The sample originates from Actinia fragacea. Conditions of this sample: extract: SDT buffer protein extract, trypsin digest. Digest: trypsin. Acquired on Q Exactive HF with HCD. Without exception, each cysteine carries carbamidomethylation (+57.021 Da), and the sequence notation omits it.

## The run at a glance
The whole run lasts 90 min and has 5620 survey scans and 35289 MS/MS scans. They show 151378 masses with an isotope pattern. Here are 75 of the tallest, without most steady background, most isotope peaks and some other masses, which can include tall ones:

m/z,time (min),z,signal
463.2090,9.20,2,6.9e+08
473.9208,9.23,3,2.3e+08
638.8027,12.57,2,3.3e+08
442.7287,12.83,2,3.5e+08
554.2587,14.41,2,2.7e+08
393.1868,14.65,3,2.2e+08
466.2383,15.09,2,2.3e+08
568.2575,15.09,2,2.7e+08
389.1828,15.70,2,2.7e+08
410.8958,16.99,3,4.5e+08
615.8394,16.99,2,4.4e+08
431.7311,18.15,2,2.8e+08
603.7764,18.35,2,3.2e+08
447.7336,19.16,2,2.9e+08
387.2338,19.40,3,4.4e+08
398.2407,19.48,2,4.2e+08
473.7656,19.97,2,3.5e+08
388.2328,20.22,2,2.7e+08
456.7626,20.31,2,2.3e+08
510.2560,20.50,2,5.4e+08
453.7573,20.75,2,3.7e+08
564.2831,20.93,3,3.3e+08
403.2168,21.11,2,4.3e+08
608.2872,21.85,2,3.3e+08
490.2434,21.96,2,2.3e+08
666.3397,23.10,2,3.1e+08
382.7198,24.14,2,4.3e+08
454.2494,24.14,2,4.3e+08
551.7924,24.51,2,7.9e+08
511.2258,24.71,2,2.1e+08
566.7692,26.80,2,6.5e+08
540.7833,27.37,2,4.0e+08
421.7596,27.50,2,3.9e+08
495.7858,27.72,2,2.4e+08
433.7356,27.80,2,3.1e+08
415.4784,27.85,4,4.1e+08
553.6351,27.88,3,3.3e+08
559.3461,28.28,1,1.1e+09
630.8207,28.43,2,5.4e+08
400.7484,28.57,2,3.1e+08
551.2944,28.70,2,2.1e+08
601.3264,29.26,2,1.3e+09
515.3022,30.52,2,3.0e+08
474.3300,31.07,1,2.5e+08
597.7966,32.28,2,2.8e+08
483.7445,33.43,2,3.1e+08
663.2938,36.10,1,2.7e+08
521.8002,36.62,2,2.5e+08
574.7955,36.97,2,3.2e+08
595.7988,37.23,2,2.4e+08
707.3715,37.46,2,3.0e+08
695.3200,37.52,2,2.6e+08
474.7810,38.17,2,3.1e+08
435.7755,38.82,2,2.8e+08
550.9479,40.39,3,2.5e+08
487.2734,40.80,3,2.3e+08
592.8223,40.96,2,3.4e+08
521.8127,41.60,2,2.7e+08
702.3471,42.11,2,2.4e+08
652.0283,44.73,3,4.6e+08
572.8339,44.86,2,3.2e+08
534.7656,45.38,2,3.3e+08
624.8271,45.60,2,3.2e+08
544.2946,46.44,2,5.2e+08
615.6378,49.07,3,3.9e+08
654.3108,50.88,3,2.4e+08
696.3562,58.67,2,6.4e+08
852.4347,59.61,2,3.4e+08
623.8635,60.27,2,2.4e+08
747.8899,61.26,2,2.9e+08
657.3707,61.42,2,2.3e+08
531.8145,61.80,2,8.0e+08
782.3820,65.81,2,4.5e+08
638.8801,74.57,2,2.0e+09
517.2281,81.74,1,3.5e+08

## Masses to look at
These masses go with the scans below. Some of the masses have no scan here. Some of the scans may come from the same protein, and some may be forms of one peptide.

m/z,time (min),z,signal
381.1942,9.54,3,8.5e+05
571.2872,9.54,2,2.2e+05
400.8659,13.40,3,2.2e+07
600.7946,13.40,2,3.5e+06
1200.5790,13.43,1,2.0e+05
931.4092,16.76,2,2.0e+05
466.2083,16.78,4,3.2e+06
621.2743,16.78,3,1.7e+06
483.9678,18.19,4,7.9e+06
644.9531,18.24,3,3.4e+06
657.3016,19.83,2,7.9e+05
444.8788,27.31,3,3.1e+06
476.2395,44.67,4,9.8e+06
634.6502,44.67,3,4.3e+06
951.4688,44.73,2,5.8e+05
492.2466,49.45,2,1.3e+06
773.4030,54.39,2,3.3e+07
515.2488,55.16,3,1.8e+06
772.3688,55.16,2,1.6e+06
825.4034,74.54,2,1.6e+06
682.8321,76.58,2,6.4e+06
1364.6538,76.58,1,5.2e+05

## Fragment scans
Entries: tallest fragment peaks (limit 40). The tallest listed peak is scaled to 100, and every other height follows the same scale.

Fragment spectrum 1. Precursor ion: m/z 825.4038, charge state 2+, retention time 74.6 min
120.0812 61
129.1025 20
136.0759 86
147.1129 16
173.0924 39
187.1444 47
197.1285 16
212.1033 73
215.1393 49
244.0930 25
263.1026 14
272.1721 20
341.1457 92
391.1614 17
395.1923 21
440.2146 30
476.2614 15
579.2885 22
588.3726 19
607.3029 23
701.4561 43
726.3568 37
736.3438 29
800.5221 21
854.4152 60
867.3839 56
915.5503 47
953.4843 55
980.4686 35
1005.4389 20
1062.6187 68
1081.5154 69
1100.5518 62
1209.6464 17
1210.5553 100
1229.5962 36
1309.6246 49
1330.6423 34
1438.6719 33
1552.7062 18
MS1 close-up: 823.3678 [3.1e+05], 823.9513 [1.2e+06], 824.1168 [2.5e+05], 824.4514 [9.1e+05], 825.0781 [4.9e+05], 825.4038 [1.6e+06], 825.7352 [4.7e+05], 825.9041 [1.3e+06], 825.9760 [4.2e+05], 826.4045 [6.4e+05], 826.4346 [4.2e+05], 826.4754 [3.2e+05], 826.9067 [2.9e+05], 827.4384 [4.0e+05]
Peptide call: VGYTEFVQFFQRE
ID confidence: confident
Not ruled out: none
Peak identities:
136.0759 imm. Y
1100.5518 y8
120.0812 imm. F
854.4152 y6
953.4843 y7
726.3568 y5
1229.5962 y9
1330.6423 y10
579.2885 y4
129.1025 a2

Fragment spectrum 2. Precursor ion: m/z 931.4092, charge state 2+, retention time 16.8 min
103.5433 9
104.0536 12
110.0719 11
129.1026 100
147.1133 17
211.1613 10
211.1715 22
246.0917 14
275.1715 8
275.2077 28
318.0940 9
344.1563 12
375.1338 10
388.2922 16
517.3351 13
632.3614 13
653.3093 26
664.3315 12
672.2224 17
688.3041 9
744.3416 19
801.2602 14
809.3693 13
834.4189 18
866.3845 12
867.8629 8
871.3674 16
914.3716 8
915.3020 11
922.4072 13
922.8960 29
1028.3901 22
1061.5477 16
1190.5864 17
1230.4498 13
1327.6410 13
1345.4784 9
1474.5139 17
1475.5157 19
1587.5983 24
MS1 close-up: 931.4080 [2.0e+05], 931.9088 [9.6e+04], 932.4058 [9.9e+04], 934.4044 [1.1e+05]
Peptide call: MNECHENLSDDELKK
ID confidence: confident
Not ruled out: none
Peak identities:
129.1026 y1-H2O
922.8960 prec-NH3++
275.2077 y2
1587.5983 b13
1028.3901 b8
744.3416 y12++
1475.5157 b12 isotope
834.4189 y7
147.1133 y1
1474.5139 b12
1190.5864 y10
672.2224 b5
1061.5477 y9
388.2922 y3
246.0917 b2
801.2602 b6
1327.6410 y11
922.4072 prec-H2O++
1230.4498 b10
632.3614 y5
517.3351 y4
664.3315 y11++
104.0536 imm. M
915.3020 b7
110.0719 imm. H
375.1338 b3
1345.4784 b11
318.0940 int. SDD

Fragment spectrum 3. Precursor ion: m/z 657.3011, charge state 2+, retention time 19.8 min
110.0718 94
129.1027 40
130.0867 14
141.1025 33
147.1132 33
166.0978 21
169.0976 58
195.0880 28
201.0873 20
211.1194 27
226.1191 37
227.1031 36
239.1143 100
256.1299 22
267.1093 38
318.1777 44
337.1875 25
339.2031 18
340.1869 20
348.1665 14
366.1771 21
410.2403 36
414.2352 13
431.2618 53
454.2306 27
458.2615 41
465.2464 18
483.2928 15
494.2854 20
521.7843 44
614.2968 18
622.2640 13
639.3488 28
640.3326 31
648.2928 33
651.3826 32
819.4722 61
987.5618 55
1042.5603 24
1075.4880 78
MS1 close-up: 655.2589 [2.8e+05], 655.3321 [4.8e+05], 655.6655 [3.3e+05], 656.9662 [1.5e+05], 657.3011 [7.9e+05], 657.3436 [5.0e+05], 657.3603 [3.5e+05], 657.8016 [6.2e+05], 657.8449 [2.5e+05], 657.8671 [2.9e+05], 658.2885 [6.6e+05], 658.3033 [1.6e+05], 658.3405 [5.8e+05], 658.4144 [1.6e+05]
Peptide call: HTPEEWQQMK
ID confidence: tentative
Not ruled out: none
Peak identities:
239.1143 b2
110.0718 imm. H
1075.4880 y8
129.1027 y1-H2O
648.2928 prec-H2O++
147.1132 y1
211.1194 a2
130.0867 y1-NH3

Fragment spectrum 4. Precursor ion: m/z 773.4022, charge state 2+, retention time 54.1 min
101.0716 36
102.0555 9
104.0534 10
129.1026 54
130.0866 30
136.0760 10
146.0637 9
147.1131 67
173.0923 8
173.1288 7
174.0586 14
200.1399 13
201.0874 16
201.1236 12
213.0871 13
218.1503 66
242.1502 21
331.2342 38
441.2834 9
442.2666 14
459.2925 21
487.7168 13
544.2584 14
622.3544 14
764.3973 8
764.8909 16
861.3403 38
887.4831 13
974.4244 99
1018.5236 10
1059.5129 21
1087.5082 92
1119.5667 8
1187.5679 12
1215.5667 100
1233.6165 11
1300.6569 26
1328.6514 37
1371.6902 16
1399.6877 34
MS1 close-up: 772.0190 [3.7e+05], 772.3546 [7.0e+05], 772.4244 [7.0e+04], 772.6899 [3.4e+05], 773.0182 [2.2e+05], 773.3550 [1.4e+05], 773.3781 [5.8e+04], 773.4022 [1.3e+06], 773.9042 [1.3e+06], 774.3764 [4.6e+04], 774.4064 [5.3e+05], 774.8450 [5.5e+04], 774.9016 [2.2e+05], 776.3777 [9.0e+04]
Peptide call: no confident match

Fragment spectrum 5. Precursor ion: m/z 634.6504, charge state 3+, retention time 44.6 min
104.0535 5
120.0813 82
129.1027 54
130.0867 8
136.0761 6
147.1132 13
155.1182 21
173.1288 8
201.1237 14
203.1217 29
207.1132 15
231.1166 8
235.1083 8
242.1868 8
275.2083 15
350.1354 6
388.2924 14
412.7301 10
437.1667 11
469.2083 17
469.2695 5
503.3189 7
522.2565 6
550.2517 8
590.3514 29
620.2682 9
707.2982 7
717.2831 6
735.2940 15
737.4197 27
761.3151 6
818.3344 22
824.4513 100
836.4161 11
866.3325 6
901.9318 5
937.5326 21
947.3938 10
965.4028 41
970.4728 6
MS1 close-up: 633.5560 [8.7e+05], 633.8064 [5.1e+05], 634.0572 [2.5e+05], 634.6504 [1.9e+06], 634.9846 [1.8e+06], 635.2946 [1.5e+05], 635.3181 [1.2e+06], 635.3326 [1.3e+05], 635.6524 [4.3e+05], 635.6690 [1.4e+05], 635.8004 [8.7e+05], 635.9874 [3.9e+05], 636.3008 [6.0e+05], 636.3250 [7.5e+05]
Peptide call: VMDKDGDGFISFSDLKK
ID confidence: confident
Not ruled out: none
Peak identities:
824.4513 y7
120.0813 imm. F
129.1027 y1-H2O
965.4028 b9
203.1217 a2
590.3514 y5
737.4197 y6
818.3344 b8
937.5326 y8
275.2083 y2
207.1132 int. SF-CO
388.2924 y3
201.1237 int. IS
147.1132 y1
836.4161 y15++
437.1667 int. SFSD
947.3938 b9-H2O
412.7301 y7++
235.1083 int. SF
231.1166 b2
242.1868 int. LK
173.1288 int. IS-CO
130.0867 y1-NH3
503.3189 y4
350.1354 int. FSD
761.3151 b7
104.0535 imm. M
901.9318 y16++
469.2695 y8++

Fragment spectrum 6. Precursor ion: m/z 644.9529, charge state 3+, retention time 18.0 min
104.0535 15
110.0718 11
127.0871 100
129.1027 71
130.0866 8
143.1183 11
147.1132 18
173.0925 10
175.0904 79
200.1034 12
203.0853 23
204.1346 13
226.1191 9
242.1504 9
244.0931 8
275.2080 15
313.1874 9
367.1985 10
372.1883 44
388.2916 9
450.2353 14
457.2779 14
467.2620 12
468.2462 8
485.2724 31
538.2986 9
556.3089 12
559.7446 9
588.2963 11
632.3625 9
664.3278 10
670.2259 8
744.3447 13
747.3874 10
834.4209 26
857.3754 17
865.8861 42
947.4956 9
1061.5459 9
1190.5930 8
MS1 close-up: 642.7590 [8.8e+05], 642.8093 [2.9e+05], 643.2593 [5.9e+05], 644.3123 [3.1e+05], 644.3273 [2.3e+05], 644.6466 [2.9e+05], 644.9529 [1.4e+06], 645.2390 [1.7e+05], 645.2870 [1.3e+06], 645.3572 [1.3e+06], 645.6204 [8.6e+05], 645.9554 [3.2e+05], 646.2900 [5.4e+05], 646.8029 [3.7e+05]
Compared with scan 2, the neutral mass is about 71.03 Da heavier. Recurring here: scan 2's y2, y3, y5, y7, y9, y10, y11++ and y12++.
Peptide call: AMNECHENLSDDELKK
ID confidence: confident
Not ruled out: none
Peak identities:
175.0904 a2
129.1027 y1-H2O
865.8861 y14++
834.4209 y7
203.0853 b2
147.1132 y1
857.3754 y14-NH3++
275.2080 y2
104.0535 imm. M
744.3447 y12++
110.0718 imm. H
747.3874 y6
664.3278 y11++
632.3625 y5
1061.5459 y9
388.2916 y3
1190.5930 y10
244.0931 int. NE
130.0866 y1-NH3

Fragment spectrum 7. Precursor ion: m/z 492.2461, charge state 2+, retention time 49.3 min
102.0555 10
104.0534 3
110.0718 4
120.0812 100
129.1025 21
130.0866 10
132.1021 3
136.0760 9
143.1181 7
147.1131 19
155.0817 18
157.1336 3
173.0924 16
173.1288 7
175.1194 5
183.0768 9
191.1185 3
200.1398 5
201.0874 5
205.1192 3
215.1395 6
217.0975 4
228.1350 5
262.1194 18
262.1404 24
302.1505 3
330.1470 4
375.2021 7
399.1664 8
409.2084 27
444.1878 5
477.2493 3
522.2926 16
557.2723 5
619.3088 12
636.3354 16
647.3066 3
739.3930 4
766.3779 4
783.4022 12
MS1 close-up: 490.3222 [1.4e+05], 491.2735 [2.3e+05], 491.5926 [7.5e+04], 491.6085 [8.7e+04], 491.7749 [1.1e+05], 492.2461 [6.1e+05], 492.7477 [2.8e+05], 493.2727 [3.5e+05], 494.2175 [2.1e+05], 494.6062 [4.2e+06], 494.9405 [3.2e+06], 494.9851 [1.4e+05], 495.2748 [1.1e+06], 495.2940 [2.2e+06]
Peptide call: EAFNLFDK
ID confidence: confident
Not ruled out: none
Peak identities:
120.0812 imm. F
409.2084 y3
262.1404 y2
129.1025 y1-H2O
147.1131 y1
262.1194 int. FN
636.3354 y5
173.0924 a2
522.2926 y4
619.3088 y5-NH3
783.4022 y6
102.0555 a1
130.0866 y1-NH3
183.0768 b2-H2O
375.2021 int. FNL
228.1350 int. NL
557.2723 b5-H2O
200.1398 int. NL-CO
201.0874 b2
444.1878 b4-H2O
330.1470 b3-H2O
766.3779 y6-NH3

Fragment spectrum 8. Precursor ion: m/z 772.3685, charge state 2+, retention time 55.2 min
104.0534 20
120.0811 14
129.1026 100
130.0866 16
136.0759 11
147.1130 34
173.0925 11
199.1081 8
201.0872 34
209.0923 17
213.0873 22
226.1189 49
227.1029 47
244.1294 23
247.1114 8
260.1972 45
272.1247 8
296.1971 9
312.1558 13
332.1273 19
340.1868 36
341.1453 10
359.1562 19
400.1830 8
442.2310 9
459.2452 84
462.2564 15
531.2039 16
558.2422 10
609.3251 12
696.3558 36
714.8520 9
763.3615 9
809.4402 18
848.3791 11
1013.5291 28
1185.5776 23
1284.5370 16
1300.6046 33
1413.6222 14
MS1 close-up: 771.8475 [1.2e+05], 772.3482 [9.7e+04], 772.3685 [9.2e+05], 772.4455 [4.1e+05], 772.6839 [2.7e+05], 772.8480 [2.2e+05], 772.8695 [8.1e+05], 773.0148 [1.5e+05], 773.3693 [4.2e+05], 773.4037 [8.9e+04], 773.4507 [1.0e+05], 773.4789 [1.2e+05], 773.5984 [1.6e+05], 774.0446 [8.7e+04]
Peptide call: DKDGDGFISFSDLK
ID confidence: confident
Not ruled out: none
Peak identities:
129.1026 y1-H2O
226.1189 b2-H2O
227.1029 b2-NH3
260.1972 y2
696.3558 y6
147.1130 y1
1300.6046 y12
1013.5291 y9
244.1294 b2
1185.5776 y11
359.1562 b3
809.4402 y7
531.2039 b5
130.0866 y1-NH3
1284.5370 b12
462.2564 y4
120.0811 imm. F
609.3251 y5
848.3791 b8
341.1453 b3-H2O
763.3615 prec-H2O++
714.8520 y13++

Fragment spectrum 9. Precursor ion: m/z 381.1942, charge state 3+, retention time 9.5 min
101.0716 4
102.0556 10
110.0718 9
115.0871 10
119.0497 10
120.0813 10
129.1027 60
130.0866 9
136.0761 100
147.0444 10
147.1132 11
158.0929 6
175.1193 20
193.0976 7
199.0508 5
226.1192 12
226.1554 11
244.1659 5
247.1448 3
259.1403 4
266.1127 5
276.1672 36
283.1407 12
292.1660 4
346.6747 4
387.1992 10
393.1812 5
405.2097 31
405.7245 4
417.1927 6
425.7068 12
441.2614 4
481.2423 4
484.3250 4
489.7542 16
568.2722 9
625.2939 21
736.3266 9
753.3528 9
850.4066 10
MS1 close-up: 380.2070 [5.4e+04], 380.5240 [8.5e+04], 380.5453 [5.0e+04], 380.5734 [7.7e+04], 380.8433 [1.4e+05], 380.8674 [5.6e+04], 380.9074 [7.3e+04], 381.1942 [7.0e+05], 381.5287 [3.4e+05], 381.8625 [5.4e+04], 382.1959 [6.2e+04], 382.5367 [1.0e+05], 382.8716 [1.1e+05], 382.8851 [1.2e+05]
Peptide call: YKPQGYETR
ID confidence: confident
Not ruled out: none
Peak identities:
136.0761 imm. Y
276.1672 y2
405.2097 y3
625.2939 y5
175.1193 y1
489.7542 y8++
425.7068 y7++
226.1192 int. PQ
283.1407 int. PQG
226.1554 int. KP
387.1992 y3-H2O
850.4066 y7
102.0556 imm. E
568.2722 y4
736.3266 y6-NH3
753.3528 y6
417.1927 y7-NH3++
158.0929 y1-NH3
481.2423 y8-NH3++
259.1403 b4++
101.0716 imm. Q
292.1660 b2

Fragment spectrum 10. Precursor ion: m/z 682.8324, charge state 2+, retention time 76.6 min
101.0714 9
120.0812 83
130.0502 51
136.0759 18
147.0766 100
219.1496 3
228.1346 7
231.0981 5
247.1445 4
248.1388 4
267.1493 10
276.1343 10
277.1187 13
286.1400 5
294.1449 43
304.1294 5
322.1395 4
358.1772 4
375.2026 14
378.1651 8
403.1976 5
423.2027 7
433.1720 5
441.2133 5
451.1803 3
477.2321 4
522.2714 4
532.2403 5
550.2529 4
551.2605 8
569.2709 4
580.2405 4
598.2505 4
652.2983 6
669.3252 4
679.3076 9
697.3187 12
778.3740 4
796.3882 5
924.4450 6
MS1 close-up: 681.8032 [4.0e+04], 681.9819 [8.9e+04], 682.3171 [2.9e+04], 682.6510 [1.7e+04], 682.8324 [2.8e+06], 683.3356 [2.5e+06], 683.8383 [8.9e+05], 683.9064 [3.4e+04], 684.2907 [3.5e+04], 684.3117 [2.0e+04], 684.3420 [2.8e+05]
Compared with scan 1, the neutral mass is about 285.14 Da lighter. Moved by the same mass: that scan's y4 to 294.1449 (y2 here), y5 to 441.2133 (y3 here), y6 to 569.2709 (y4 here).
Peptide call: VGYTEFVQFFQ
ID confidence: confident
Not ruled out: none
Peak identities:
147.0766 y1
120.0812 imm. F
130.0502 y1-NH3
294.1449 y2
136.0759 imm. Y
375.2026 int. FVQ
277.1187 y2-NH3
697.3187 b6
276.1343 y2-H2O
101.0714 imm. Q
679.3076 b6-H2O
378.1651 int. TEF
551.2605 y4-H2O
228.1346 int. VQ
423.2027 y3-H2O
924.4450 b8
441.2133 y3
403.1976 b4-H2O
304.1294 int. GYT-H2O
231.0981 int. TE
532.2403 b5-H2O
796.3882 b7
322.1395 int. GYT
247.1445 int. FV
550.2529 b5
522.2714 int. FVQF
569.2709 y4
778.3740 b7-H2O
669.3252 a6
477.2321 int. TEFV
219.1496 int. FV-CO
451.1803 int. GYTE

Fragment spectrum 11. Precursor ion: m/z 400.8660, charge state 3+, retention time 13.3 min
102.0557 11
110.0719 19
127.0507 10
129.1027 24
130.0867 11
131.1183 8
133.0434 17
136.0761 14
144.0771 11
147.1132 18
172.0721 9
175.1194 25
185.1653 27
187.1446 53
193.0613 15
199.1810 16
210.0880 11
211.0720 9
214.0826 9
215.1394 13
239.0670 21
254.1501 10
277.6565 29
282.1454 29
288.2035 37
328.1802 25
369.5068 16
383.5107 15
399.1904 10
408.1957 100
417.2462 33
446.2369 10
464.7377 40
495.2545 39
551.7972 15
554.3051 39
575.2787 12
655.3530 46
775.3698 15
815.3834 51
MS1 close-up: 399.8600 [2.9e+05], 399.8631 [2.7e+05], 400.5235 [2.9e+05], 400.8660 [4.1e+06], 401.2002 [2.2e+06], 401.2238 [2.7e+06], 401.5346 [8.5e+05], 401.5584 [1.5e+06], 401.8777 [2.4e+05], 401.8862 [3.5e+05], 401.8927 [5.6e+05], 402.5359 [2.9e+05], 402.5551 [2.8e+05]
Peptide call: NGTICTHELR
ID confidence: confident
Not ruled out: none
Peak identities:
408.1957 y6++
187.1446 int. TI-CO
815.3834 y6
655.3530 y5
464.7377 y7++
554.3051 y4
288.2035 y2
417.2462 y3
277.6565 y4++
328.1802 y5++
175.1194 y1
110.0719 imm. H
133.0434 imm. C(cam)
215.1394 int. TI
102.0557 imm. E
144.0771 a2
399.1904 y6-H2O++
172.0721 b2

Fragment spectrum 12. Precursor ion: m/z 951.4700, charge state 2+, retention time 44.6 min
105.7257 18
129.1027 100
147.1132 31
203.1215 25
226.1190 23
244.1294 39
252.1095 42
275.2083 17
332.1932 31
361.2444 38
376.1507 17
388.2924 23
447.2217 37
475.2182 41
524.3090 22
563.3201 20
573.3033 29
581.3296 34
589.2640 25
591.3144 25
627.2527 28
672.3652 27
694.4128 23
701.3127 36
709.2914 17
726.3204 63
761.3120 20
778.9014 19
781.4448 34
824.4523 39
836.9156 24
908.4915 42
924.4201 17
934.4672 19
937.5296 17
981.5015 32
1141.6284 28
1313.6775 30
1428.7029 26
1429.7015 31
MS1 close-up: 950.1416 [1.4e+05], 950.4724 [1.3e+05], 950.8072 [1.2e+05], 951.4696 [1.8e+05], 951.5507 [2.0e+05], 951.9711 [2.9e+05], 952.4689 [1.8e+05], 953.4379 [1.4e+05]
Same neutral mass as scan 5, in a different charge state and at about the same time. Shared peaks include that scan's b7, y1, y2, y3, y7 and y8.
Peptide call: VMDKDGDGFISFSDLKK
ID confidence: confident
Not ruled out: none
Peak identities:
129.1027 y1-H2O
824.4523 y7
147.1132 y1
1429.7015 y13 isotope
1313.6775 y12
1141.6284 y10
1428.7029 y13
589.2640 b5
203.1215 a2
388.2924 y3
761.3120 b7
778.9014 y14++
275.2083 y2
937.5296 y8

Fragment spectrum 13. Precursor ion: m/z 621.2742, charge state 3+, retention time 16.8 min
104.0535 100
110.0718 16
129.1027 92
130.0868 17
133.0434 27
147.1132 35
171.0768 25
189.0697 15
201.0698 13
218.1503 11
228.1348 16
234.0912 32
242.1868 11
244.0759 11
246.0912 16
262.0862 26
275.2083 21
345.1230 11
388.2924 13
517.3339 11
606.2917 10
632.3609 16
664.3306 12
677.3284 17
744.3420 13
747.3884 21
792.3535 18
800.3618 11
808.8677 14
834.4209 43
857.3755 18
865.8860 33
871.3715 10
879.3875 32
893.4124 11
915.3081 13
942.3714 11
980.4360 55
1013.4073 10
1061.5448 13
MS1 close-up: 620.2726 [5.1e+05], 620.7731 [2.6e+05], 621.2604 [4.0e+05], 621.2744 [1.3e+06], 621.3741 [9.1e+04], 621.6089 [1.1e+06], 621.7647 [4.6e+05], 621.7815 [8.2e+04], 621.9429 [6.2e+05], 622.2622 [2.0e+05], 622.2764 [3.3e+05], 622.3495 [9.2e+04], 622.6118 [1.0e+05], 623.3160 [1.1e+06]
The same neutral mass as scan 2, at another charge and at about the same time. The peaks in common include that scan's y2, y3, y4, y5, y7, y9, y11++ and y12++.
Peptide call: MNECHENLSDDELKK
ID confidence: confident
Not ruled out: none
Peak identities:
104.0535 imm. M
129.1027 y1-H2O
834.4209 y7
147.1132 y1
865.8860 y14++
133.0434 imm. C(cam)
275.2083 y2
747.3884 y6
857.3755 y14-NH3++
130.0868 y1-NH3
228.1348 int. NL
246.0912 b2
110.0718 imm. H
632.3609 y5
808.8677 y13++
915.3081 b7
388.2924 y3
1061.5448 y9
744.3420 y12++
664.3306 y11++
517.3339 y4
242.1868 int. LK

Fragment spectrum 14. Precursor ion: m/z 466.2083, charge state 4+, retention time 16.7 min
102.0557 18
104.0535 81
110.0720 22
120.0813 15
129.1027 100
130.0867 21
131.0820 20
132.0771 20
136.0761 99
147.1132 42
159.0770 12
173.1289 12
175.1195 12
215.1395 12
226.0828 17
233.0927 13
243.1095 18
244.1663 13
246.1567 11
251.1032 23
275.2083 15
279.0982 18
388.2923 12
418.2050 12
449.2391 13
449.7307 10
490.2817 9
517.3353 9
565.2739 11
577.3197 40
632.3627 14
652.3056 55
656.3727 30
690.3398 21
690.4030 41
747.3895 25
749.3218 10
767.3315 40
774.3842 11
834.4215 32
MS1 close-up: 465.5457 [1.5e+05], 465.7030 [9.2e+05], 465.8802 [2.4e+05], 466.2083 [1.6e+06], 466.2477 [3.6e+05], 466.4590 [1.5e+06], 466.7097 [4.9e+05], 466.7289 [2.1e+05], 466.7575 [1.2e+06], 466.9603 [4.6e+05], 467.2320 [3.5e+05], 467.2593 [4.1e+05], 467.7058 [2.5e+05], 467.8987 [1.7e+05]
The same neutral mass as scan 2, at another charge and at about the same time. Recurring here: that scan's y1, y2, y3, y4, y5 and y7.
Peptide call: MNECHENLSDDELKK
ID confidence: confident
Not ruled out: none
Peak identities:
129.1027 y1-H2O
104.0535 imm. M
147.1132 y1
834.4215 y7
747.3895 y6
110.0720 imm. H
130.0867 y1-NH3
102.0557 imm. E
275.2083 y2
632.3627 y5
388.2923 y3
517.3353 y4

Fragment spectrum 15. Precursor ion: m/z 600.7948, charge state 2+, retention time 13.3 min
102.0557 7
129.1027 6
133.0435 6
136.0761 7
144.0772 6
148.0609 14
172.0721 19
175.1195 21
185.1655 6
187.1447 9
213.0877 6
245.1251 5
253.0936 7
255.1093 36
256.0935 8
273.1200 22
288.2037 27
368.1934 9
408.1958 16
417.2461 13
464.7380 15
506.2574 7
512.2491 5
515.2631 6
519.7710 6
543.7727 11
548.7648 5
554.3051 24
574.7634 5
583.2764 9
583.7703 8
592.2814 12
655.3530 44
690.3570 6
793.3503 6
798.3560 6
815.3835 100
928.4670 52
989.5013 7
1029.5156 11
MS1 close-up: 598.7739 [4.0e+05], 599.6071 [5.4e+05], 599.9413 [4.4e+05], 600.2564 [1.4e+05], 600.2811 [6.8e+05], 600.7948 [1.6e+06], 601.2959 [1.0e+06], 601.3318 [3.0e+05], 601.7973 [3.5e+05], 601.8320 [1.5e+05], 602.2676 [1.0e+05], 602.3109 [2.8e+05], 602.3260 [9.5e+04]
The same neutral mass as scan 11, in a different charge state and at about the same time. The peaks in common include that scan's y1, y2, y3, y4, y5, y6, y6++ and y7++.
Peptide call: NGTICTHELR
ID confidence: confident
Not ruled out: none
Peak identities:
815.3835 y6
928.4670 y7
655.3530 y5
255.1093 b3-H2O
288.2037 y2
554.3051 y4
273.1200 b3
175.1195 y1
172.0721 b2
408.1958 y6++
464.7380 y7++
417.2461 y3
592.2814 prec-NH3++
543.7727 y9++
1029.5156 y8
368.1934 b4-H2O
256.0935 b3-NH3
506.2574 y8-H2O++
102.0557 imm. E
144.0772 a2
515.2631 y8++
133.0435 imm. C(cam)
798.3560 y6-NH3
245.1251 a3

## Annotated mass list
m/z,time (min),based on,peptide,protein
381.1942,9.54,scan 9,YKPQGYETR,Amyloid beta A4 precursor protein-binding family B member 1-interacting protein-like isoform X1 (A0A6P8I998)
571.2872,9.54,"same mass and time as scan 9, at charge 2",YKPQGYETR,Amyloid beta A4 precursor protein-binding family B member 1-interacting protein-like isoform X1 (A0A6P8I998)
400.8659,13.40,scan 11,NGTICTHELR,Calmodulin-like isoform X1 (A0A6P8J5S5)
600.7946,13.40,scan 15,NGTICTHELR,Calmodulin-like isoform X1 (A0A6P8J5S5)
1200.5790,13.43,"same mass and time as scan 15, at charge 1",NGTICTHELR,Calmodulin-like isoform X1 (A0A6P8J5S5)
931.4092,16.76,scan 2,MNECHENLSDDELKK,Calmodulin-like isoform X1 (A0A6P8J5S5)
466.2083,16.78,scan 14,MNECHENLSDDELKK,Calmodulin-like isoform X1 (A0A6P8J5S5)
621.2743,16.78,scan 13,MNECHENLSDDELKK,Calmodulin-like isoform X1 (A0A6P8J5S5)
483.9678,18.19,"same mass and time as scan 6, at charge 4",AMNECHENLSDDELKK,Calmodulin-like isoform X1 (A0A6P8J5S5)
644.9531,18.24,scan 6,AMNECHENLSDDELKK,Calmodulin-like isoform X1 (A0A6P8J5S5)
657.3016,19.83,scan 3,HTPEEWQQMK (uncertain),"Hematopoietic prostaglandin D synthase-like (A0A6P8J6B4), if the peptide is right"
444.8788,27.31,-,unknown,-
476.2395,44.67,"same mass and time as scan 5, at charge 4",VMDKDGDGFISFSDLKK,Calmodulin-like isoform X1 (A0A6P8J5S5)
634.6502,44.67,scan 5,VMDKDGDGFISFSDLKK,Calmodulin-like isoform X1 (A0A6P8J5S5)
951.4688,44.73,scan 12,VMDKDGDGFISFSDLKK,Calmodulin-like isoform X1 (A0A6P8J5S5)
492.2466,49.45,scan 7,EAFNLFDK,Calmodulin-like isoform X1 (A0A6P8J5S5)
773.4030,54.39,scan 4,unknown,-
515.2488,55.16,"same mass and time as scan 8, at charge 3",DKDGDGFISFSDLK,Calmodulin-like isoform X1 (A0A6P8J5S5)
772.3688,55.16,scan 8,DKDGDGFISFSDLK,Calmodulin-like isoform X1 (A0A6P8J5S5)
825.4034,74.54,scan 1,VGYTEFVQFFQRE,Calmodulin-like isoform X1 (A0A6P8J5S5)
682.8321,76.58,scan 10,VGYTEFVQFFQ,Calmodulin-like isoform X1 (A0A6P8J5S5)
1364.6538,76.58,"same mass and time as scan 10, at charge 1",VGYTEFVQFFQ,Calmodulin-like isoform X1 (A0A6P8J5S5)

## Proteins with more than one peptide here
- Scans 1, 2, 5, 6, 7, 8, 10, 11, 12, 13, 14 and 15: 8 peptides of Calmodulin-like isoform X1 (LOC116309065, A0A6P8J5S5, Actinia tenebrosa). These scans cover residues 52-59, 62-71, 127-159 and 172-184 of its 185 residues.